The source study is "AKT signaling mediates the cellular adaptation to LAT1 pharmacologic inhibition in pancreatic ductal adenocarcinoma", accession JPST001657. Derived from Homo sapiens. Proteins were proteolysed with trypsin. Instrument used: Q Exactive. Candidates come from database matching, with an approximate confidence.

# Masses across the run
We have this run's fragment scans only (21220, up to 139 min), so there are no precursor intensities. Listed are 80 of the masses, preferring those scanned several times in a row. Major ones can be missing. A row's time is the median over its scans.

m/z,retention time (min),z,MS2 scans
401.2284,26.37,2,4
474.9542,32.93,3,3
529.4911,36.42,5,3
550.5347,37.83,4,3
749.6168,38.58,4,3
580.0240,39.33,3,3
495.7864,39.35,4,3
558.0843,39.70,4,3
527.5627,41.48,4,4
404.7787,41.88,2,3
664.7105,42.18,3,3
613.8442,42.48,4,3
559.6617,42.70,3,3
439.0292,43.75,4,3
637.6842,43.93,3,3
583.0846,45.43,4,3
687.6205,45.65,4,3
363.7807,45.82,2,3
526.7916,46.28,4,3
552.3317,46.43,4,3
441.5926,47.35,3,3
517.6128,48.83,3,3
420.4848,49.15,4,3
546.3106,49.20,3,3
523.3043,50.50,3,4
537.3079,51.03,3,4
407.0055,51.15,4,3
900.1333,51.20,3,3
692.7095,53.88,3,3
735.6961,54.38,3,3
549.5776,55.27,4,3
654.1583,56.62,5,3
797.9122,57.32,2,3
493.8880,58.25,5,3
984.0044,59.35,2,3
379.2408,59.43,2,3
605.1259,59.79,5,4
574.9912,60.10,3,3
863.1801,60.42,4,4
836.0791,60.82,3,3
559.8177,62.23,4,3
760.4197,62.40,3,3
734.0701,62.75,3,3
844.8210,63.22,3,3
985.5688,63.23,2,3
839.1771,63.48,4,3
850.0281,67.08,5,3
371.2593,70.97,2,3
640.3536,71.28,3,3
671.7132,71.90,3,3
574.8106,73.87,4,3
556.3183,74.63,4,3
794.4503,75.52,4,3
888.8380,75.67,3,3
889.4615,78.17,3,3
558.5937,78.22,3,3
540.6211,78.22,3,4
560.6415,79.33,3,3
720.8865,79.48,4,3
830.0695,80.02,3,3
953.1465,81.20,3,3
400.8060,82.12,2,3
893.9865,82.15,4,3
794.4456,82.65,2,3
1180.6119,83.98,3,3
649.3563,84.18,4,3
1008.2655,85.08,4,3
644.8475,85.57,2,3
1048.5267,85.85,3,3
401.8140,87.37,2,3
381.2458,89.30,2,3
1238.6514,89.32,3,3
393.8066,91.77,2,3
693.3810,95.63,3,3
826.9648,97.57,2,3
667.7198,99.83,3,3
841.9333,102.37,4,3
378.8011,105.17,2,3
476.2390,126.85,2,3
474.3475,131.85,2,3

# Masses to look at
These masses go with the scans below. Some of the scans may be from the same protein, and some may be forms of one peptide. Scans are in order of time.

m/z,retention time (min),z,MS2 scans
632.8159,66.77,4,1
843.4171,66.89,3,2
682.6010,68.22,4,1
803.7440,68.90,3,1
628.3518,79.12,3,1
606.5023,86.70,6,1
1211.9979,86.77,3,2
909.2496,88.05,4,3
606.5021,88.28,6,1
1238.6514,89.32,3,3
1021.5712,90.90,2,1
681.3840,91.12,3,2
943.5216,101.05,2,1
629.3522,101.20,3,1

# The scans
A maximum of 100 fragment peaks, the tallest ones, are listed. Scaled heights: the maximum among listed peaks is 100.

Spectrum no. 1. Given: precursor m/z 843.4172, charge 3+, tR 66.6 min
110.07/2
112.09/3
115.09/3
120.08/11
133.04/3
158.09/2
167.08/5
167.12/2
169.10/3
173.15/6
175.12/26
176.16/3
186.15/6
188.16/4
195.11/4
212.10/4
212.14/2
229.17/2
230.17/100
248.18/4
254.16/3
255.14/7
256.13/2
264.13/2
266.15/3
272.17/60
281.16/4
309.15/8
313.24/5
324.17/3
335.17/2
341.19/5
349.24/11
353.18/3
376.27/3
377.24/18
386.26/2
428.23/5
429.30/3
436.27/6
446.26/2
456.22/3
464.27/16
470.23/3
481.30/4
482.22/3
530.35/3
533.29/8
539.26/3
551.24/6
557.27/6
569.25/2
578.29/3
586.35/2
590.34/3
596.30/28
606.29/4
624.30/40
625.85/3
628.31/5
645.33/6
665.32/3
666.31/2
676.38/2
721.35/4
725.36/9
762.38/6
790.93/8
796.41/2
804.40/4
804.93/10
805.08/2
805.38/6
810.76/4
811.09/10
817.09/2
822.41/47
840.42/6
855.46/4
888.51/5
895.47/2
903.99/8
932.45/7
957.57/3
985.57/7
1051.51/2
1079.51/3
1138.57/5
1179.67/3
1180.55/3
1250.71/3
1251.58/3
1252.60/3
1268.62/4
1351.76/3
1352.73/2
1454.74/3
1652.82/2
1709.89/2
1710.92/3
Ion assignments:
- y1 +R, 175.12
- y2 +P, 272.17
- b1 +[TMT6plex]-F, 377.24
- b2 +S, 464.27
- b3 +C[Carbamidomethyl], 624.30
- b4 +P, 721.35
- b6 +PN, 932.45
- b7 +F, 1079.51
- b8 +T, 1180.55
- b10(2+) +AK[TMT6plex], 804.93
- y1-NH3, 158.09
- y2-H2O, 254.16
- y2-NH3, 255.14
- y3-H3PO4, 341.19
- y4-H3PO4, 470.23
- y5-H3PO4, 557.27
- y6-H3PO4, 628.31
- y8-H3PO4, 822.41
- y9-H3PO4, 1179.67
- y9-H3PO4(2+), 590.34
- y10-H3PO4(2+), 625.85
- y11-H3PO4, 1351.76
- y11-H3PO4(2+), 676.38
- y14-H3PO4(2+), 855.46
- y15-H3PO4(2+), 903.99
- b2-H2O, 446.26
- b3-H2O, 606.29
- b10-NH3(2+), 796.41
- a1, 349.24
- a2, 436.27
- a3, 596.30
- precursor-H3PO4(3+), 810.76
- int(PP-CO), 167.12
- int(PA), 169.10
- int(PP), 195.11
- int(PN), 212.10
- int(PAS), 256.13
- int(PPA), 266.15
- int(PPN), 309.15
- int(PPAS), 353.18
- int(AK[TMT6plex]), 429.30
- int(PPNF), 456.22
- int(PPASE), 482.22
- int(TAK[TMT6plex]), 530.35
- int(PNFTAK[TMT6plex]), 888.51
- R-NH3 immonium, 112.09
- F immonium, 120.08
- C(cam) immonium, 133.04
- intact tag, 230.17
- precursor-H3PO4(3+) isotope, 811.09
Best match: [TMT6plex]-FSC[Carbamidomethyl]PPNFTAK[TMT6plex]PPASES[Phospho]PR
Assignment confidence: high
From: DNA-directed RNA polymerase I subunit RPA34 (POLR1G, O15446)

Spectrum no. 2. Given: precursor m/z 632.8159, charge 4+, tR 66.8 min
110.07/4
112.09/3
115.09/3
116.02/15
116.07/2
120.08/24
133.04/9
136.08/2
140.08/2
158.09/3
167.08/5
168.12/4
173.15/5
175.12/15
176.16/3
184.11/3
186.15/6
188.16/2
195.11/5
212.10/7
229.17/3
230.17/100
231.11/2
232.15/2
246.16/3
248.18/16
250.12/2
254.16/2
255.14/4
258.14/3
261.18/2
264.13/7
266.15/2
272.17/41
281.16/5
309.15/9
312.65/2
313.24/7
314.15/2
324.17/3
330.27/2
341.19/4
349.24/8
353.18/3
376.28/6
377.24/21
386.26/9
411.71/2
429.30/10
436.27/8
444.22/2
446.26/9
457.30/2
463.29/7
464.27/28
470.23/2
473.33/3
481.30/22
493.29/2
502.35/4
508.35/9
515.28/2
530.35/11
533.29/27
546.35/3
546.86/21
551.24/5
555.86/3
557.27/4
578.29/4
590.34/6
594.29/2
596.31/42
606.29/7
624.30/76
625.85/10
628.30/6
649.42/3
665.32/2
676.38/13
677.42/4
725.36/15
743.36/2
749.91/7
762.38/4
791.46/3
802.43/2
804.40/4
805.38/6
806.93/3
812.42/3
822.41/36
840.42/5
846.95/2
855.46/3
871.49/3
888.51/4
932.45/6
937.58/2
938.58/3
Same neutral mass as scan 1, at another charge and at about the same time. The peaks in common include that scan's b1, b2, b3, b6, y1 and y2.
Ion assignments:
- y1 +R, 175.12
- y2 +P, 272.17
- b1 +[TMT6plex]-F, 377.24
- b2 +S, 464.27
- b3 +C[Carbamidomethyl], 624.30
- b6 +PPN, 932.45
- y1-NH3, 158.09
- y2-H2O, 254.16
- y2-NH3, 255.14
- y3-H3PO4, 341.19
- y4-H3PO4, 470.23
- y5-H3PO4, 557.27
- y8-H3PO4, 822.41
- y8-H3PO4(2+), 411.71
- y9-H3PO4(2+), 590.34
- y10-H3PO4(2+), 625.85
- y11-H3PO4(2+), 676.38
- y12-H3PO4(2+), 749.91
- y13-H3PO4(2+), 806.93
- y14-H3PO4(2+), 855.46
- b2-H2O, 446.26
- b3-H2O, 606.29
- a1, 349.24
- a2, 436.27
- a3, 596.31
- int(PN-CO), 184.11
- int(PP), 195.11
- int(PN), 212.10
- int(PPA), 266.15
- int(PPN), 309.15
- int(PPAS), 353.18
- int(AK[TMT6plex]), 429.30
- int(TAK[TMT6plex]), 530.35
- int(PPNFTA), 628.30
- int(PNFTAK[TMT6plex]), 888.51
- R-NH3 immonium, 112.09
- F immonium, 120.08
- C(cam) immonium, 133.04
- intact tag, 230.17
Best match: [TMT6plex]-FSC[Carbamidomethyl]PPNFTAK[TMT6plex]PPASES[Phospho]PR
Assignment confidence: high
From: DNA-directed RNA polymerase I subunit RPA34 (POLR1G, O15446)

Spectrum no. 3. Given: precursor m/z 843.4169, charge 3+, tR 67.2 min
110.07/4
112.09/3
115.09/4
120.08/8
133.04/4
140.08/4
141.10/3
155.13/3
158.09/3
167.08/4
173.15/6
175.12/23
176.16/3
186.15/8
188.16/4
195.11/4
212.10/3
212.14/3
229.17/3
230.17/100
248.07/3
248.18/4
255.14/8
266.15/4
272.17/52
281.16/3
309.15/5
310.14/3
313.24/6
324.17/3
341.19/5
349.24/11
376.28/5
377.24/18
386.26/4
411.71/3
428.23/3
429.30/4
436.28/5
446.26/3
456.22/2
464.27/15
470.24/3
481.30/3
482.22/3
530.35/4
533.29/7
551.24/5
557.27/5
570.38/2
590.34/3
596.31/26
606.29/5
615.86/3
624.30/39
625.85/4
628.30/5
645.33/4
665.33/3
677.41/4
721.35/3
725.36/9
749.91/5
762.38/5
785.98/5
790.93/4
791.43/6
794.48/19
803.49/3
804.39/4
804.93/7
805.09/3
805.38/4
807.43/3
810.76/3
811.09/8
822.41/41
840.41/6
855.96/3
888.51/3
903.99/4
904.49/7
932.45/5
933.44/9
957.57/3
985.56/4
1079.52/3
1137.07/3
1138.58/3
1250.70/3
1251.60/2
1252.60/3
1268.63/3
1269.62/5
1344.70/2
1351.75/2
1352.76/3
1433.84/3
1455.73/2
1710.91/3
The same precursor as scan 1. The peaks in common include that scan's b2, b3, b4, b6, b7, b10(2+), y1 and y2.
Ion assignments:
- y1 +R, 175.12
- y2 +P, 272.17
- b1 +[TMT6plex]-F, 377.24
- b2 +S, 464.27
- b3 +C[Carbamidomethyl], 624.30
- b4 +P, 721.35
- b6 +PN, 932.45
- b7 +F, 1079.52
- b9 +TA, 1251.60
- b10(2+) +K[TMT6plex], 804.93
- y1-NH3, 158.09
- y2-NH3, 255.14
- y3-H3PO4, 341.19
- y4-H3PO4, 470.24
- y5-H3PO4, 557.27
- y6-H3PO4, 628.30
- y8-H3PO4, 822.41
- y8-H3PO4(2+), 411.71
- y9-H3PO4(2+), 590.34
- y10-H3PO4, 1250.70
- y10-H3PO4(2+), 625.85
- y11-H3PO4, 1351.75
- y12-H3PO4(2+), 749.91
- y15-H3PO4(2+), 903.99
- b2-H2O, 446.26
- b3-H2O, 606.29
- a1, 349.24
- a2, 436.28
- a3, 596.31
- precursor-H3PO4(3+), 810.76
- int(PP), 195.11
- int(PN), 212.10
- int(SC[Carbamidomethyl]), 248.07
- int(PPA), 266.15
- int(PPN), 309.15
- int(AK[TMT6plex]), 429.30
- int(PPNF), 456.22
- int(PPASE), 482.22
- int(TAK[TMT6plex]), 530.35
- int(FTAK[TMT6plex]), 677.41
- int(PNFTAK[TMT6plex]), 888.51
- R-NH3 immonium, 112.09
- F immonium, 120.08
- C(cam) immonium, 133.04
- intact tag, 230.17
- y15-H3PO4(2+) isotope, 904.49
- b9 isotope, 1252.60
- y11-H3PO4 isotope, 1352.76
Best match: [TMT6plex]-FSC[Carbamidomethyl]PPNFTAK[TMT6plex]PPASES[Phospho]PR
Assignment confidence: high
From: DNA-directed RNA polymerase I subunit RPA34 (POLR1G, O15446)

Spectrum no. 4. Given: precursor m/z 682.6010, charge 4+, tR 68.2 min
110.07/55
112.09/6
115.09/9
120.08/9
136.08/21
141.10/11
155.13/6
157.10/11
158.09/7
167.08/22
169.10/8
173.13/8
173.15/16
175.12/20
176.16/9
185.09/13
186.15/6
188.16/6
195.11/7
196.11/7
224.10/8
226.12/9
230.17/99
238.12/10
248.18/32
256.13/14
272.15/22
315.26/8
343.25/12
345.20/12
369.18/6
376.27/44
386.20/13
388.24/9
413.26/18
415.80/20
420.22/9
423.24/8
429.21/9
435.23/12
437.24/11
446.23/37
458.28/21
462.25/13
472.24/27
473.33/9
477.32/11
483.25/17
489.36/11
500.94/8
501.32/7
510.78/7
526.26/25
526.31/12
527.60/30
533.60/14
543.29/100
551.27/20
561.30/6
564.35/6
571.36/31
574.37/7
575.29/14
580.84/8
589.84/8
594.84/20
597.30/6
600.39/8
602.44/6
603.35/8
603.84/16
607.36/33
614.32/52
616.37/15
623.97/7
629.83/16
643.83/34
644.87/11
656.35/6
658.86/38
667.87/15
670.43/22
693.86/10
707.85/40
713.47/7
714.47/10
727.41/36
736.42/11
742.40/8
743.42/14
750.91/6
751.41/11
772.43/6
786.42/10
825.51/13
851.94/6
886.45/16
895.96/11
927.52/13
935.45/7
Ion assignments:
- y1 +R, 175.12
- y4 +PSS, 446.23
- y5 +P, 543.29
- y5(2+), 272.15
- y6 +A, 614.32
- y7 +L, 727.41
- y9 +SL, 927.52
- b2 +[TMT6plex]-SA, 388.24
- b3 +I, 501.32
- b4 +V, 600.39
- b6(2+) +RS[Phospho], 462.25
- b7(2+) +P, 510.78
- b8(2+) +E, 575.29
- b9(2+) +H, 643.83
- b10(2+) +Q, 707.85
- b10(3+), 472.24
- b12(3+) +PS, 533.60
- y1-NH3, 158.09
- y4-NH3, 429.21
- y5-NH3, 526.26
- y6-NH3, 597.30
- b6-H3PO4, 825.51
- b6-H3PO4(2+), 413.26
- b8-H3PO4(2+), 526.31
- b9-H3PO4(2+), 594.84
- b10-H3PO4(2+), 658.86
- b12-H3PO4(2+), 750.91
- b13-H3PO4(2+), 786.42
- b14-H3PO4(2+), 851.94
- b15-H2O(2+), 935.45
- a3, 473.33
- int(AP-CO), 141.10
- int(PS-CO), 157.10
- int(PS-H2O), 167.08
- int(AP), 169.10
- int(PS), 185.09
- int(PP), 195.11
- int(QP), 226.12
- int(PSA-H2O), 238.12
- int(PSA), 256.13
- int(PPSS), 369.18
- H immonium, 110.07
- R-NH3 immonium, 112.09
- intact tag, 230.17
- b12-H3PO4(2+) isotope, 751.41
Best match: [TMT6plex]-SAIVRS[Phospho]PEHQPSAMSLLAPPSSR
Assignment confidence: high
From: Citron Rho-interacting kinase (CIT, O14578)

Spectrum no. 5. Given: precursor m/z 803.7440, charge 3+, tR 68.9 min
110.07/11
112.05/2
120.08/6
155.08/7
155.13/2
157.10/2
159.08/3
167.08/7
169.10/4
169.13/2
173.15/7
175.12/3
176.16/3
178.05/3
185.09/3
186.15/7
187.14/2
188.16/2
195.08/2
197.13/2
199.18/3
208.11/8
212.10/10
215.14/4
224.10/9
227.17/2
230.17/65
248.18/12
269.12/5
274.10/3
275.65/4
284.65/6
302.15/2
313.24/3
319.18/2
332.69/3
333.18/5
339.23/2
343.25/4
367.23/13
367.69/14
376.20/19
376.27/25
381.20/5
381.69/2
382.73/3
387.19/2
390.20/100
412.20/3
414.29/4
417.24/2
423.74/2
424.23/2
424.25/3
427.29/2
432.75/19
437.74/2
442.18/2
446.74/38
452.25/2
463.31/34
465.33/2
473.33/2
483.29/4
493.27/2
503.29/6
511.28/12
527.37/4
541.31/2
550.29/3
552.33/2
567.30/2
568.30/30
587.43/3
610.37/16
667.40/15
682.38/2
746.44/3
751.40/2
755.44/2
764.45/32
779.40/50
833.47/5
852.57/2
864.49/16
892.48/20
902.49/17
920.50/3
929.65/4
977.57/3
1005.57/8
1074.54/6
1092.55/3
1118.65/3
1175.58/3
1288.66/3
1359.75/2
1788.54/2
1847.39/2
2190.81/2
Ion assignments:
- y1 +K[TMT6plex], 376.27
- y2 +S, 463.31
- y3 +F, 610.37
- y4 +G, 667.40
- y5 +P, 764.45
- y5(2+), 382.73
- b1 +[TMT6plex]-H, 367.23
- b2 +G, 424.25
- b3 +S, 511.28
- b4 +G, 568.30
- b4(2+), 284.65
- b5(2+) +P, 333.18
- b6 +N, 779.40
- b6(2+), 390.20
- b7 +I, 892.48
- b7(2+), 446.74
- b8 +I, 1005.57
- b8(2+), 503.29
- b9 +L, 1118.65
- y5-H2O, 746.44
- y6-H3PO4, 833.47
- y6-H3PO4(2+), 417.24
- y7-H3PO4, 920.50
- y9-H3PO4, 1092.55
- b3-H2O, 493.27
- b4-H2O, 550.29
- b4-H2O(2+), 275.65
- b6-H2O(2+), 381.20
- b6-NH3(2+), 381.69
- b7-H2O(2+), 437.74
- a1, 339.23
- a3, 483.29
- a6, 751.40
- a7, 864.49
- a8, 977.57
- int(GP), 155.08
- int(TG), 159.08
- int(LT-CO), 187.14
- int(LT-H2O), 197.13
- int(II-CO), 199.18
- int(PN), 212.10
- int(LT), 215.14
- int(II), 227.17
- int(GPN), 269.12
- int(TGD), 274.10
- int(PGF), 302.15
- int(LTGD), 387.19
- H immonium, 110.07
- F immonium, 120.08
- intact tag, 230.17
Best match: [TMT6plex]-HGSGPNIILTGDSS[Phospho]PGFSK[TMT6plex]
Assignment confidence: fairly high
From: CREB-regulated transcription coactivator 2 (CRTC2, Q53ET0)

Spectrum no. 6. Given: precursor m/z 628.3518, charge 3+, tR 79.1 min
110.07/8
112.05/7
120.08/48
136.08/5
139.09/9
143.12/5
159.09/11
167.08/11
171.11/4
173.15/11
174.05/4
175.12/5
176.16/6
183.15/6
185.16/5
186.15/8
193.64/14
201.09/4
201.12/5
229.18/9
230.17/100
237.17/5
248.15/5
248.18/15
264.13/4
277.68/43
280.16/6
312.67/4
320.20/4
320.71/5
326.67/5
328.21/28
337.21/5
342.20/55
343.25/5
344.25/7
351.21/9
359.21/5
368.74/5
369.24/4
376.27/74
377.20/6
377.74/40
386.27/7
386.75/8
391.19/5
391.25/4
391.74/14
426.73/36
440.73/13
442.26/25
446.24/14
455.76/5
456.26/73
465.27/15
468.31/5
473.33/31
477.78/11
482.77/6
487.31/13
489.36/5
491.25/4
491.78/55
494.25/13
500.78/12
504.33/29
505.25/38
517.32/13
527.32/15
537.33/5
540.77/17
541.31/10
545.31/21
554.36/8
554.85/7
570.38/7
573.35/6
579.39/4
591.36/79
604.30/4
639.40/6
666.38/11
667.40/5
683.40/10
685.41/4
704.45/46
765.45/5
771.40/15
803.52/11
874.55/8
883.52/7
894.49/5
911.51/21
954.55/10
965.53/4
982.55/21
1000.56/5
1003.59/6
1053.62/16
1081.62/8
Ion assignments:
- y1 +K[TMT6plex], 376.27
- y2 +Q, 504.33
- y3 +S, 591.36
- y4 +L, 704.45
- y5 +V, 803.52
- y6 +A, 874.55
- y7 +E, 1003.59
- b1 +[TMT6plex]-R, 386.27
- b1(2+), 193.64
- b3(2+) +VS[Phospho], 326.67
- b4(2+) +E, 391.19
- b5(2+) +V, 440.73
- b6(2+) +E, 505.25
- b7(2+) +A, 540.77
- y2-NH3, 487.31
- y3-H2O, 573.35
- b2-NH3, 468.31
- b3-H3PO4, 554.36
- b3-H3PO4(2+), 277.68
- b4-H3PO4, 683.40
- b4-H3PO4(2+), 342.20
- b5-H3PO4(2+), 391.74
- b6-H3PO4, 911.51
- b6-H3PO4(2+), 456.26
- b7-H3PO4, 982.55
- b7-H3PO4(2+), 491.78
- b8-H3PO4, 1081.62
- b8-H3PO4(2+), 541.31
- int(AV-CO), 143.12
- int(AV), 171.11
- int(EA), 201.09
- int(LS), 201.12
- intact tag, 230.17
Best match: [TMT6plex]-RVS[Phospho]EVEAVLSQK[TMT6plex]
Assignment confidence: high
From: Citron Rho-interacting kinase (CIT, O14578)

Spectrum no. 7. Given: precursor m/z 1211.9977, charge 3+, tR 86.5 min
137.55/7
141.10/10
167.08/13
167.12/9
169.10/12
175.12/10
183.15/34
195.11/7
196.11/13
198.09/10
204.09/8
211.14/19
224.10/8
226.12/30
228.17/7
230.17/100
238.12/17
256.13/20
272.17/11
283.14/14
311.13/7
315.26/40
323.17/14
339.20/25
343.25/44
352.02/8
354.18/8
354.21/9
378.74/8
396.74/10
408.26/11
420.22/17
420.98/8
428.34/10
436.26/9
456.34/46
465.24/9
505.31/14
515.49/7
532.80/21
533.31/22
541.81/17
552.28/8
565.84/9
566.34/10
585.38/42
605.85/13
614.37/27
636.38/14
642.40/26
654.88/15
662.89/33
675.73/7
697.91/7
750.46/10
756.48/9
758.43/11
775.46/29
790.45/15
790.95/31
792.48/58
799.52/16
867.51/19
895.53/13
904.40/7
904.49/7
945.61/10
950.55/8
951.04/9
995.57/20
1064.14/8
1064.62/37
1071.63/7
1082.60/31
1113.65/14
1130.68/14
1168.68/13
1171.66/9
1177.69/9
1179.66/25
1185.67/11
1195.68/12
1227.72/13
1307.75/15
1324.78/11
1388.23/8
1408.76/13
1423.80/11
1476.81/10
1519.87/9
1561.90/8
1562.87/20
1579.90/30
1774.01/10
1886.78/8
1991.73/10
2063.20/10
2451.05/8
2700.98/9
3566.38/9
Ion assignments:
- y1 +R, 175.12
- y2 +P, 272.17
- y7, 792.48
- y7(2+), 396.74
- y10 +PQI, 1130.68
- y10(2+), 565.84
- y11 +P, 1227.72
- y11(2+), 614.37
- y12 +P, 1324.78
- y12(2+), 662.89
- y15 +PAS, 1579.90
- y15(2+), 790.45
- y20(2+), 1064.62
- b1 +[TMT6plex]-I, 343.25
- b2 +L, 456.34
- b3 +E, 585.38
- b4 +G, 642.40
- b6 +PQ, 867.51
- b7 +Q, 995.57
- b8 +S, 1082.60
- b9 +L, 1195.68
- y7-NH3, 775.46
- y10-NH3, 1113.65
- y11-NH3(2+), 605.85
- y12-NH3, 1307.75
- y15-H2O, 1561.90
- y15-NH3, 1562.87
- y18-H2O(2+), 950.55
- y18-NH3(2+), 951.04
- b12-H3PO4, 1408.76
- a1, 315.26
- a2, 428.34
- int(PA-CO), 141.10
- int(PP-CO), 167.12
- int(PA), 169.10
- int(PL-CO), 183.15
- int(PP), 195.11
- int(PL), 211.14
- int(PQ), 226.12
- int(PAS-H2O), 238.12
- int(PAS), 256.13
- int(GPQ), 283.14
- int(PPQ), 323.17
- int(PLQ), 339.20
- int(PQQ), 354.18
- int(PPPQ), 420.22
- int(PLQP), 436.26
- int(PPPQI), 533.31
- intact tag, 230.17
- y10(2+) isotope, 566.34
Best match: [TMT6plex]-ILEGPQQSLSGS[Phospho]PLQPIPASPPPQIPPGLRPR
Assignment confidence: fairly high
From: DNA-directed RNA polymerase I subunit RPA34 (POLR1G, O15446)

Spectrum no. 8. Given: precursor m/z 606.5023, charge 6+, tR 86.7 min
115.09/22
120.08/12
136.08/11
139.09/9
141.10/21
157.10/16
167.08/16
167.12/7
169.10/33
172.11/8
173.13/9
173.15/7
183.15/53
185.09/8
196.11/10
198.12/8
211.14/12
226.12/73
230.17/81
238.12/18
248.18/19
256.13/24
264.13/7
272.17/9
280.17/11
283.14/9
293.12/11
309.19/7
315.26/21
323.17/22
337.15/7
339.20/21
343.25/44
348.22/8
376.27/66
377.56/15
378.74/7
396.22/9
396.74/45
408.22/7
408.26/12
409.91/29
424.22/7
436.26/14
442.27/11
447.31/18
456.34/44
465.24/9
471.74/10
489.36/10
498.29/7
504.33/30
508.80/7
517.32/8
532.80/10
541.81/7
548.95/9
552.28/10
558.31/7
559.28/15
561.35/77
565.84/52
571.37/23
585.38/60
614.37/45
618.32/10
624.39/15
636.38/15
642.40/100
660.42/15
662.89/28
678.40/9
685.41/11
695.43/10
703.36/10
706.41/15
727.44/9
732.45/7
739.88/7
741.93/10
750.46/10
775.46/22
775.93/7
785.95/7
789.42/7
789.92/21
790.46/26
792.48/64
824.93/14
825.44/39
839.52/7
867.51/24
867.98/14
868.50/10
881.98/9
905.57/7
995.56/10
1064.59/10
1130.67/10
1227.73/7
The same neutral mass as scan 7, in a different charge state and at about the same time. Shared peaks include scan 7's y7, y7(2+), y10, y10(2+), y11, y11(2+), y12(2+) and y15(2+).
Ion assignments:
- y2 +PR, 272.17
- y6, 695.43
- y6(2+), 348.22
- y7 +P, 792.48
- y7(2+), 396.74
- y8 +I, 905.57
- y9(2+) +Q, 517.32
- y10 +P, 1130.67
- y10(2+), 565.84
- y10(3+), 377.56
- y11 +P, 1227.73
- y11(2+), 614.37
- y11(3+), 409.91
- y12(2+) +P, 662.89
- y12(3+), 442.27
- y13(2+) +S, 706.41
- y14(2+) +A, 741.93
- y15(2+) +P, 790.46
- b1 +[TMT6plex]-I, 343.25
- b2 +L, 456.34
- b3 +E, 585.38
- b4 +G, 642.40
- b6 +PQ, 867.51
- b7 +Q, 995.56
- y6-NH3, 678.40
- y7-NH3, 775.46
- y9-NH3(2+), 508.80
- b4-H2O, 624.39
- b8-H2O, 1064.59
- a1, 315.26
- a6, 839.52
- int(PAS-H2O), 238.12
- int(PAS), 256.13
- int(GPQ), 283.14
- int(PPQ), 323.17
- int(PLQ), 339.20
- int(PLQP), 436.26
- intact tag, 230.17
Best match: [TMT6plex]-ILEGPQQSLSGS[Phospho]PLQPIPASPPPQIPPGLRPR
Assignment confidence: low
Not ruled out: [TMT6plex]-ILEGPQQS[Phospho]LSGSPLQPIPASPPPQIPPGLRPR [very low]; [TMT6plex]-ILEGPQQSLS[Phospho]GSPLQPIPASPPPQIPPGLRPR [very low]
From: DNA-directed RNA polymerase I subunit RPA34 (POLR1G, O15446)

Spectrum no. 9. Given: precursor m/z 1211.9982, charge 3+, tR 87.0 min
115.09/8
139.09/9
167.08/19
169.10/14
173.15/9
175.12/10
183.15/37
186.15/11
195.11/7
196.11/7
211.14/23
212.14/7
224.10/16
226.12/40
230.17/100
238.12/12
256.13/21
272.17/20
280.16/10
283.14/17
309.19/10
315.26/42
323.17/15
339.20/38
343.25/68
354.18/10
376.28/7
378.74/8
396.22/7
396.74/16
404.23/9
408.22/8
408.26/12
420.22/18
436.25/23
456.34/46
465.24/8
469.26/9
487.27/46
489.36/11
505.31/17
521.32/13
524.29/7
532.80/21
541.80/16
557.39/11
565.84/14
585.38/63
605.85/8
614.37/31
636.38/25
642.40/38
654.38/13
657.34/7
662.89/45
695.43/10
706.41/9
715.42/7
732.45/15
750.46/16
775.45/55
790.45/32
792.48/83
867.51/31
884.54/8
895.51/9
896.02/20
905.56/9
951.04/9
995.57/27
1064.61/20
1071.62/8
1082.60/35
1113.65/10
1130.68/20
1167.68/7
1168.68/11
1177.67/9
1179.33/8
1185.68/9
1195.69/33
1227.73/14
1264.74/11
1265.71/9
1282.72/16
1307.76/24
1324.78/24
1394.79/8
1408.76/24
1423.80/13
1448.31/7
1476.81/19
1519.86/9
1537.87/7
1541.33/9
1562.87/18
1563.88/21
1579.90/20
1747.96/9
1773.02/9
Same precursor as scan 7. The peaks in common include scan 7's y10(2+), y11, y11(2+), y12, y12(2+), y15, y15(2+) and y20(2+).
Ion assignments:
- y1 +R, 175.12
- y2 +P, 272.17
- y6, 695.43
- y7 +P, 792.48
- y7(2+), 396.74
- y8 +I, 905.56
- y10 +PQ, 1130.68
- y10(2+), 565.84
- y11 +P, 1227.73
- y11(2+), 614.37
- y12 +P, 1324.78
- y12(2+), 662.89
- y13(2+) +S, 706.41
- y15 +PA, 1579.90
- y15(2+), 790.45
- y17(2+) +PI, 895.51
- y20(2+) +PLQ, 1064.61
- b1 +[TMT6plex]-I, 343.25
- b2 +L, 456.34
- b3 +E, 585.38
- b4 +G, 642.40
- b6 +PQ, 867.51
- b7 +Q, 995.57
- b8 +S, 1082.60
- b9 +L, 1195.69
- b10 +S, 1282.72
- y7-NH3, 775.45
- y10-NH3, 1113.65
- y11-NH3(2+), 605.85
- y12-NH3, 1307.76
- y12-NH3(2+), 654.38
- y13-NH3, 1394.79
- y15-NH3, 1562.87
- y17-NH3, 1773.02
- y18-NH3(2+), 951.04
- b9-H2O, 1177.67
- b12-H3PO4, 1408.76
- a1, 315.26
- a3, 557.39
- a9, 1167.68
- precursor-H3PO4(3+), 1179.33
- int(PA), 169.10
- int(PL-CO), 183.15
- int(PP), 195.11
- int(PL), 211.14
- int(PQ), 226.12
- int(PAS-H2O), 238.12
- int(PAS), 256.13
- int(GPQ), 283.14
- int(PPQ), 323.17
- int(PLQ), 339.20
- int(PQQ), 354.18
- int(PPPQ), 420.22
- int(PLQP), 436.25
- int(PPGLR), 521.32
- intact tag, 230.17
- y15-NH3 isotope, 1563.88
Best match: [TMT6plex]-ILEGPQQSLSGS[Phospho]PLQPIPASPPPQIPPGLRPR
Assignment confidence: high
From: DNA-directed RNA polymerase I subunit RPA34 (POLR1G, O15446)

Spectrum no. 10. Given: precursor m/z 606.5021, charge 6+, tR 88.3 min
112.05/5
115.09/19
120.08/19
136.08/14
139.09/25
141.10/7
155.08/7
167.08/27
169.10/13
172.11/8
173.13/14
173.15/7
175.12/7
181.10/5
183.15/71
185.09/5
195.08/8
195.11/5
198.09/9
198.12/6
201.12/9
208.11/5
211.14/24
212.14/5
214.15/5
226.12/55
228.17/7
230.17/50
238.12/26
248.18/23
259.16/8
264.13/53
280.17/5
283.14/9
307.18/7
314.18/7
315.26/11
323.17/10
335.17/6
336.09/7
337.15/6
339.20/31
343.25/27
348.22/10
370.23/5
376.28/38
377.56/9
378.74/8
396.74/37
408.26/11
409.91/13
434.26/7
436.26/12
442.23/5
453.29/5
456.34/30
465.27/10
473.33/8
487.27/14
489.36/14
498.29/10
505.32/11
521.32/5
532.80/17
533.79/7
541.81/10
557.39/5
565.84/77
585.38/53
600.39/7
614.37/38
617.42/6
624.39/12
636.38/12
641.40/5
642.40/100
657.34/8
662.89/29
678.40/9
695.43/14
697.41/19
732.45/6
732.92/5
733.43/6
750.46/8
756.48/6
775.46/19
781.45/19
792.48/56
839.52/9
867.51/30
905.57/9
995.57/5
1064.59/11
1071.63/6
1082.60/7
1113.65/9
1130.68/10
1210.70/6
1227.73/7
Same neutral mass as scan 7, at another charge, but 2 min later. A modification may sit on another residue here, which would move the fragments between the two sites. Shared peaks include that scan's y1, y7, y7(2+), y10, y10(2+), y11, y11(2+) and y12(2+).
Ion assignments:
- y1 +R, 175.12
- y6, 695.43
- y6(2+), 348.22
- y7 +P, 792.48
- y7(2+), 396.74
- y8 +I, 905.57
- y8(2+), 453.29
- y10 +PQ, 1130.68
- y10(2+), 565.84
- y10(3+), 377.56
- y11 +P, 1227.73
- y11(2+), 614.37
- y11(3+), 409.91
- y12(2+) +P, 662.89
- b1 +[TMT6plex]-I, 343.25
- b2 +L, 456.34
- b3 +E, 585.38
- b4 +G, 642.40
- b6 +PQ, 867.51
- b7 +Q, 995.57
- b8 +S, 1082.60
- y6-NH3, 678.40
- y7-NH3, 775.46
- y10-NH3, 1113.65
- y11-NH3, 1210.70
- y13-H3PO4(2+), 697.41
- y14-H3PO4(2+), 732.92
- y15-H3PO4(2+), 781.45
- b4-H2O, 624.39
- b8-H2O, 1064.59
- a1, 315.26
- a3, 557.39
- a6, 839.52
- int(PA-CO), 141.10
- int(GP), 155.08
- int(SP-H2O), 167.08
- int(PA), 169.10
- int(SL-CO), 173.13
- int(PL-CO), 183.15
- int(SP), 185.09
- int(PP), 195.11
- int(PQ-CO), 198.12
- int(SL), 201.12
- int(PL), 211.14
- int(PQ), 226.12
- int(GPQ), 283.14
- int(PPQ), 323.17
- int(PAS[Phospho]), 336.09
- int(PLQ), 339.20
- int(PLQP), 436.26
- int(PPGLR), 521.32
- intact tag, 230.17
- y14-H3PO4(2+) isotope, 733.43
Best match: [TMT6plex]-ILEGPQQSLSGSPLQPIPAS[Phospho]PPPQIPPGLRPR
Assignment confidence: high
From: DNA-directed RNA polymerase I subunit RPA34 (POLR1G, O15446)

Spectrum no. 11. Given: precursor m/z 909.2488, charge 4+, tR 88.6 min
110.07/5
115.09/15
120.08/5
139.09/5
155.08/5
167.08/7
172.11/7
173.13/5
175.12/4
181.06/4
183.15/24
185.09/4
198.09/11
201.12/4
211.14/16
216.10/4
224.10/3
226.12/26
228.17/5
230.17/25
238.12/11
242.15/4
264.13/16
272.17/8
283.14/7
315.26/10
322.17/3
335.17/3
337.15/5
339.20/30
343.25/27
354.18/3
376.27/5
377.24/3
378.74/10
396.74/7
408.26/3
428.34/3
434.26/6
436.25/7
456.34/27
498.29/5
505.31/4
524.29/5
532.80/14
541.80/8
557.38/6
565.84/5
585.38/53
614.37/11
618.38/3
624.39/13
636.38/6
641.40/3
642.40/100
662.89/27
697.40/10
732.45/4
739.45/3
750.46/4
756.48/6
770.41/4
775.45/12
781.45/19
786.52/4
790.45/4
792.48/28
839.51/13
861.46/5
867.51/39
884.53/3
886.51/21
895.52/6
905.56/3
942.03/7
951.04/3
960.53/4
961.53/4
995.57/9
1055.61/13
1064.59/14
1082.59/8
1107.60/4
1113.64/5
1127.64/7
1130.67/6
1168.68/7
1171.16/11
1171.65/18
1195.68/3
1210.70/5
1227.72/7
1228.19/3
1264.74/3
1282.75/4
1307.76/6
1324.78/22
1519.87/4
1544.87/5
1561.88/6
The same neutral mass as scan 10, at another charge and at about the same time. The peaks in common include scan 10's y7, y7(2+), y8, y10, y10(2+), y11, y11(2+) and y12(2+).
Ion assignments:
- y1 +R, 175.12
- y2 +P, 272.17
- y7, 792.48
- y7(2+), 396.74
- y8 +I, 905.56
- y10 +PQ, 1130.67
- y10(2+), 565.84
- y11 +P, 1227.72
- y11(2+), 614.37
- y12 +P, 1324.78
- y12(2+), 662.89
- b1 +[TMT6plex]-I, 343.25
- b2 +L, 456.34
- b3 +E, 585.38
- b4 +G, 642.40
- b5 +P, 739.45
- b6 +Q, 867.51
- b7 +Q, 995.57
- b8 +S, 1082.59
- b9 +L, 1195.68
- y7-NH3, 775.45
- y10-NH3, 1113.64
- y11-NH3, 1210.70
- y12-NH3, 1307.76
- y13-H3PO4(2+), 697.40
- y15-H3PO4, 1561.88
- y15-H3PO4(2+), 781.45
- y17-H3PO4(2+), 886.51
- y20-H3PO4(2+), 1055.61
- y22-H3PO4(2+), 1127.64
- y23-H3PO4(2+), 1171.16
- b4-H2O, 624.39
- b8-H2O, 1064.59
- a1, 315.26
- a2, 428.34
- a3, 557.38
- a6, 839.51
- int(GP), 155.08
- int(SP-H2O), 167.08
- int(SL-CO), 173.13
- int(PL-CO), 183.15
- int(SP), 185.09
- int(QS-H2O), 198.09
- int(SL), 201.12
- int(PL), 211.14
- int(QS), 216.10
- int(PQ), 226.12
- int(LQ), 242.15
- int(GPQ), 283.14
- int(PLQ), 339.20
- int(PQQ), 354.18
- int(PLQP), 436.25
- intact tag, 230.17
- y23-H3PO4(2+) isotope, 1171.65
Best match: [TMT6plex]-ILEGPQQSLSGSPLQPIPAS[Phospho]PPPQIPPGLRPR
Assignment confidence: high
From: DNA-directed RNA polymerase I subunit RPA34 (POLR1G, O15446)

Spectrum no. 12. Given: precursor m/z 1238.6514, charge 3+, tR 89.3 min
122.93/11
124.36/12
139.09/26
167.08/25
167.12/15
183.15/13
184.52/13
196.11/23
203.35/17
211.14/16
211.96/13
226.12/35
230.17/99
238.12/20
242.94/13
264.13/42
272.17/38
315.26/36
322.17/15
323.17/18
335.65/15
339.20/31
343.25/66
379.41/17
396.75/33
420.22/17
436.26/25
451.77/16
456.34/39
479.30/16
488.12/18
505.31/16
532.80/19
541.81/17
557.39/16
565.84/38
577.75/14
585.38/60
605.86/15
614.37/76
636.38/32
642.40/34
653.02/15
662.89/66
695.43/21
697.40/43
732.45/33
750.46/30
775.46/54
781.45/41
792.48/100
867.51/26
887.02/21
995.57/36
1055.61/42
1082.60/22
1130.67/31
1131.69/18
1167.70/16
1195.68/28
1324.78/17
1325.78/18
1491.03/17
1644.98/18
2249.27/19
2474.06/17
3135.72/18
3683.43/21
Against scan 9, this peptide measures about 79.96 Da heavier. Shared peaks include scan 9's y6, y7, y7(2+), y10, y10(2+), y11(2+), y12 and y12(2+).
Ion assignments:
- y2 +PR, 272.17
- y6, 695.43
- y7 +P, 792.48
- y7(2+), 396.75
- y10 +PQI, 1130.67
- y10(2+), 565.84
- y11(2+) +P, 614.37
- y12 +P, 1324.78
- y12(2+), 662.89
- b1 +[TMT6plex]-I, 343.25
- b2 +L, 456.34
- b3 +E, 585.38
- b4 +G, 642.40
- b6 +PQ, 867.51
- b7 +Q, 995.57
- b8 +S, 1082.60
- b9 +L, 1195.68
- y7-NH3, 775.46
- y11-NH3(2+), 605.86
- y13-H3PO4(2+), 697.40
- y15-H3PO4(2+), 781.45
- y20-H3PO4(2+), 1055.61
- a1, 315.26
- a3, 557.39
- int(PL-CO), 183.15
- int(PL), 211.14
- int(PQ), 226.12
- int(PPQ), 323.17
- int(PLQ), 339.20
- int(PPPQ), 420.22
- int(PLQP), 436.26
- intact tag, 230.17
- y12 isotope, 1325.78
Best match: [TMT6plex]-ILEGPQQSLSGS[Phospho]PLQPIPAS[Phospho]PPPQIPPGLRPR
Assignment confidence: fairly high
Not ruled out: [TMT6plex]-ILEGPQQSLS[Phospho]GSPLQPIPAS[Phospho]PPPQIPPGLRPR [very low]
From: DNA-directed RNA polymerase I subunit RPA34 (POLR1G, O15446)

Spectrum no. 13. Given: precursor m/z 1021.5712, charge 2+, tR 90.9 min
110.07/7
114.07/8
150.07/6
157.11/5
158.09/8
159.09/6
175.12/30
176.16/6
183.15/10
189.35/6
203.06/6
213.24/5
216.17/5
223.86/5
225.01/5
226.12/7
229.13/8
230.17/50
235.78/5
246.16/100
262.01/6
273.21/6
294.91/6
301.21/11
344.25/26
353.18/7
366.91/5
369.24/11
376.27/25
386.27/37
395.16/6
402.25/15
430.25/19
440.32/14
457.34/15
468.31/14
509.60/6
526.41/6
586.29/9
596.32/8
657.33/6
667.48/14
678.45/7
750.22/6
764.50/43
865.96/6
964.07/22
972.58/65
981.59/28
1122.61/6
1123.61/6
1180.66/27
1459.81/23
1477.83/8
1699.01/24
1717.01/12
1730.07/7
Ion assignments:
- y1 +R, 175.12
- y2 +A, 246.16
- y6, 586.29
- y7 +A, 657.33
- y12, 1180.66
- b1 +[TMT6plex]-R, 386.27
- y1-H2O, 157.11
- y1-NH3, 158.09
- y2-NH3, 229.13
- y15-H3PO4, 1459.81
- b2-NH3, 468.31
- b4-NH3, 678.45
- b5-H3PO4, 764.50
- b15-H3PO4, 1699.01
- a2, 457.34
- precursor-H3PO4(2+), 972.58
- int(AGP), 226.12
- intact tag, 230.17
Best match: [TMT6plex]-RVPLS[Phospho]PLSLLAGPADAR
Assignment confidence: fairly high
From: CREB-regulated transcription coactivator 2 (CRTC2, Q53ET0)

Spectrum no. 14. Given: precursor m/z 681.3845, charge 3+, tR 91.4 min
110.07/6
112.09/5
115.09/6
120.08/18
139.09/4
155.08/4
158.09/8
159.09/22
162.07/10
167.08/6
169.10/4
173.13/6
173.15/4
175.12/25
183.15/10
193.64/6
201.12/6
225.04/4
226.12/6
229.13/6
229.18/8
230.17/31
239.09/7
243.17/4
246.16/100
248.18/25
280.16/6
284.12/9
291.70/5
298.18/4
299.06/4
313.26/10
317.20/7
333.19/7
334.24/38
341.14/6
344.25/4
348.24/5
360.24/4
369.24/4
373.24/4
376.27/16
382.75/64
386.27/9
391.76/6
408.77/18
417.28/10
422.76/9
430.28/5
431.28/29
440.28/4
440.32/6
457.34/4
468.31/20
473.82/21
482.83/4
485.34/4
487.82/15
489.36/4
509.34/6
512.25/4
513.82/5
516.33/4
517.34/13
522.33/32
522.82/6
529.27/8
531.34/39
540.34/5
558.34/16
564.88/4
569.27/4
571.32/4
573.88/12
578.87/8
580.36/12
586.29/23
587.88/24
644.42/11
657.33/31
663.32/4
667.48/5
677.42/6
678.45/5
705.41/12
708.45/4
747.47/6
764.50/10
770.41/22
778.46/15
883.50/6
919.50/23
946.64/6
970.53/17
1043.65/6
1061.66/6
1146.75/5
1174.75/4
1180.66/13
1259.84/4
The same neutral mass as scan 13, in a different charge state and at about the same time. The peaks in common include scan 13's b1, y1, y2, y6, y7 and y12.
Ion assignments:
- y1 +R, 175.12
- y2 +A, 246.16
- y5 +PAD, 529.27
- y6 +G, 586.29
- y7 +A, 657.33
- y8 +L, 770.41
- y9 +L, 883.50
- y10 +S, 970.53
- y12 +PL, 1180.66
- b1 +[TMT6plex]-R, 386.27
- b1(2+), 193.64
- b2 +V, 485.34
- b2(2+), 243.17
- b3(2+) +P, 291.70
- b4(2+) +L, 348.24
- y1-NH3, 158.09
- y2-NH3, 229.13
- y5-NH3, 512.25
- y6-NH3, 569.27
- b2-NH3, 468.31
- b4-NH3, 678.45
- b5-H3PO4, 764.50
- b5-H3PO4(2+), 382.75
- b6-H3PO4(2+), 431.28
- b7-H3PO4(2+), 487.82
- b8-H3PO4, 1061.66
- b8-H3PO4(2+), 531.34
- b8-H2O(2+), 571.32
- b9-H3PO4, 1174.75
- b9-H3PO4(2+), 587.88
- b10-H3PO4(2+), 644.42
- b12-H3PO4(2+), 708.45
- a2, 457.34
- int(GP), 155.08
- int(PA), 169.10
- int(LS-CO), 173.13
- int(LS), 201.12
- int(AGP), 226.12
- int(PLS-H2O), 280.16
- int(PAD), 284.12
- int(PLS), 298.18
- int(GPAD), 341.14
- R-NH3 immonium, 112.09
- intact tag, 230.17
Best match: [TMT6plex]-RVPLS[Phospho]PLSLLAGPADAR
Assignment confidence: high
From: CREB-regulated transcription coactivator 2 (CRTC2, Q53ET0)
Probably co-isolated: [TMT6plex]-SIQFVDWC[Carbamidomethyl]PTGFK[TMT6plex], 3+, precursor 681.69. Ions: y1 376.27, b2 430.28, b3 558.34, y3 580.36, b4 705.41, y5 778.46, b6 919.50

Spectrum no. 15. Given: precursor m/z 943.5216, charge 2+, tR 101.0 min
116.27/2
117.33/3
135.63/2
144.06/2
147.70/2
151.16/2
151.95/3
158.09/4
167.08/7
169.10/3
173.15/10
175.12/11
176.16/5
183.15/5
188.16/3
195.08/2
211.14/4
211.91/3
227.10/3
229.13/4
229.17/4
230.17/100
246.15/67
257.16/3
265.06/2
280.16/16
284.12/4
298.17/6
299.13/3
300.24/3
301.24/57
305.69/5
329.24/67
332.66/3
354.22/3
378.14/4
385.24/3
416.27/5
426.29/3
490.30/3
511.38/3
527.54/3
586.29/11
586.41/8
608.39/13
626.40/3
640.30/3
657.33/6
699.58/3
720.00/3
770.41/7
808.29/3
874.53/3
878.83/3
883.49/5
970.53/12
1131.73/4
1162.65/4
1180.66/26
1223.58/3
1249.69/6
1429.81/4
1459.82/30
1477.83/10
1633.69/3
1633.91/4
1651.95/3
Compared with scan 13, the neutral mass is about 156.10 Da lighter. Shared peaks include that scan's y1, y2, y6, y7 and y12.
Ion assignments:
- y1 +R, 175.12
- y2 +A, 246.15
- y6, 586.29
- y7 +A, 657.33
- y8 +L, 770.41
- y9 +L, 883.49
- y10 +S, 970.53
- y12 +PL, 1180.66
- b1 +[TMT6plex]-V, 329.24
- b2 +P, 426.29
- y1-NH3, 158.09
- y2-NH3, 229.13
- y7-NH3, 640.30
- y12-H2O, 1162.65
- y13-H3PO4, 1249.69
- y15-H3PO4, 1459.82
- b4-H3PO4, 608.39
- b9-H3PO4, 1131.73
- a1, 301.24
- a3, 511.38
- int(PA), 169.10
- int(PL-CO), 183.15
- int(PL), 211.14
- int(S[Phospho]P), 265.06
- int(PLS-H2O), 280.16
- int(PAD), 284.12
- int(PLS), 298.17
- int(PLS[Phospho]), 378.14
- int(SLLA), 385.24
- intact tag, 230.17
Best match: [TMT6plex]-VPLS[Phospho]PLSLLAGPADAR
Assignment confidence: high
From: CREB-regulated transcription coactivator 2 (CRTC2, Q53ET0)

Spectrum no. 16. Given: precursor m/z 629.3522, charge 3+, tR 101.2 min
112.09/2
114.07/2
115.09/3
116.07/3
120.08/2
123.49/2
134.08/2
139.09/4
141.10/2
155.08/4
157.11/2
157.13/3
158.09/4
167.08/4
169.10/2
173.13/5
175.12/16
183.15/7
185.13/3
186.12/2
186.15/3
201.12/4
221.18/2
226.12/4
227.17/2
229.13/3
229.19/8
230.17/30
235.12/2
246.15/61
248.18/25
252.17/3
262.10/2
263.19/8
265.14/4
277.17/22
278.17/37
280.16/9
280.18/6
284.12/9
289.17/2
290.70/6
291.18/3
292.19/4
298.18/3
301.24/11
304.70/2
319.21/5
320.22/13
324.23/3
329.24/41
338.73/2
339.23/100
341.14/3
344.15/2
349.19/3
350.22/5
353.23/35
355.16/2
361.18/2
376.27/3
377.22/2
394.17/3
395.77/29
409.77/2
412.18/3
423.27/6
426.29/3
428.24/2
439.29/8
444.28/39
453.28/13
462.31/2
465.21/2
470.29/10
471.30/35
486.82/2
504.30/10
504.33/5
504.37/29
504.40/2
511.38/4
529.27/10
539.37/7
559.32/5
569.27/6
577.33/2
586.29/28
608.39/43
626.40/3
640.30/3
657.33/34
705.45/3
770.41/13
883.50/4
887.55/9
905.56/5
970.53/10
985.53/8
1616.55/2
The same neutral mass as scan 15, at another charge and at about the same time. The peaks in common include scan 15's b2, y1, y2, y6, y7, y8, y9 and y10.
Ion assignments:
- y1 +R, 175.12
- y2 +A, 246.15
- y3 +D, 361.18
- y5 +PA, 529.27
- y5(2+), 265.14
- y6 +G, 586.29
- y7 +A, 657.33
- y8 +L, 770.41
- y9 +L, 883.50
- y10 +S, 970.53
- b1 +[TMT6plex]-V, 329.24
- b2 +P, 426.29
- b3 +L, 539.37
- y1-H2O, 157.11
- y1-NH3, 158.09
- y2-NH3, 229.13
- y3-NH3, 344.15
- y6-NH3, 569.27
- y7-NH3, 640.30
- b4-H3PO4, 608.39
- b5-H3PO4, 705.45
- b7-H3PO4, 905.56
- b7-H2O, 985.53
- a1, 301.24
- a3, 511.38
- int(AGP), 226.12
- int(PLS-H2O), 280.16
- int(PAD), 284.12
- int(PLS), 298.18
- int(GPAD), 341.14
- int(PADA), 355.16
- R-NH3 immonium, 112.09
- intact tag, 230.17
Best match: [TMT6plex]-VPLS[Phospho]PLSLLAGPADAR
Assignment confidence: high
From: CREB-regulated transcription coactivator 2 (CRTC2, Q53ET0)

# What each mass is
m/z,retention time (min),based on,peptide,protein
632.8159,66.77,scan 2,[TMT6plex]-FSC[Carbamidomethyl]PPNFTAK[TMT6plex]PPASES[Phospho]PR,POLR1G
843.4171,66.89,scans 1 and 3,[TMT6plex]-FSC[Carbamidomethyl]PPNFTAK[TMT6plex]PPASES[Phospho]PR,POLR1G
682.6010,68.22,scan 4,[TMT6plex]-SAIVRS[Phospho]PEHQPSAMSLLAPPSSR,CIT
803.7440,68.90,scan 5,[TMT6plex]-HGSGPNIILTGDSS[Phospho]PGFSK[TMT6plex],CRTC2
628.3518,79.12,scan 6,[TMT6plex]-RVS[Phospho]EVEAVLSQK[TMT6plex],CIT
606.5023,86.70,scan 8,[TMT6plex]-ILEGPQQSLSGS[Phospho]PLQPIPASPPPQIPPGLRPR (site uncertain),POLR1G
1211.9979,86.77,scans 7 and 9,[TMT6plex]-ILEGPQQSLSGS[Phospho]PLQPIPASPPPQIPPGLRPR,POLR1G
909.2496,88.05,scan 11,[TMT6plex]-ILEGPQQSLSGSPLQPIPAS[Phospho]PPPQIPPGLRPR,POLR1G
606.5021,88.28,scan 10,[TMT6plex]-ILEGPQQSLSGSPLQPIPAS[Phospho]PPPQIPPGLRPR,POLR1G
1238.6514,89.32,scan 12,[TMT6plex]-ILEGPQQSLSGS[Phospho]PLQPIPAS[Phospho]PPPQIPPGLRPR (site uncertain),POLR1G
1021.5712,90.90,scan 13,[TMT6plex]-RVPLS[Phospho]PLSLLAGPADAR,CRTC2
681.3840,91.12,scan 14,[TMT6plex]-RVPLS[Phospho]PLSLLAGPADAR,CRTC2
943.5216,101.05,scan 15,[TMT6plex]-VPLS[Phospho]PLSLLAGPADAR,CRTC2
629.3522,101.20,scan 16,[TMT6plex]-VPLS[Phospho]PLSLLAGPADAR,CRTC2

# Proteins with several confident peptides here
- Scans 1, 2, 3, 7, 8, 9, 10, 11 and 12: 2 peptides of DNA-directed RNA polymerase I subunit RPA34 (POLR1G, O15446). These scans cover residues 12-29 and 117-148 of its 510 residues.
- Scans 4 and 6: 2 peptides of Citron Rho-interacting kinase (CIT, O14578). These scans cover residues 478-489 and 1317-1339 of its 2027 residues.
- Scans 5, 13, 14, 15 and 16: 3 peptides of CREB-regulated transcription coactivator 2 (CRTC2, Q53ET0). These scans cover residues 429-445 and 611-629 of its 693 residues.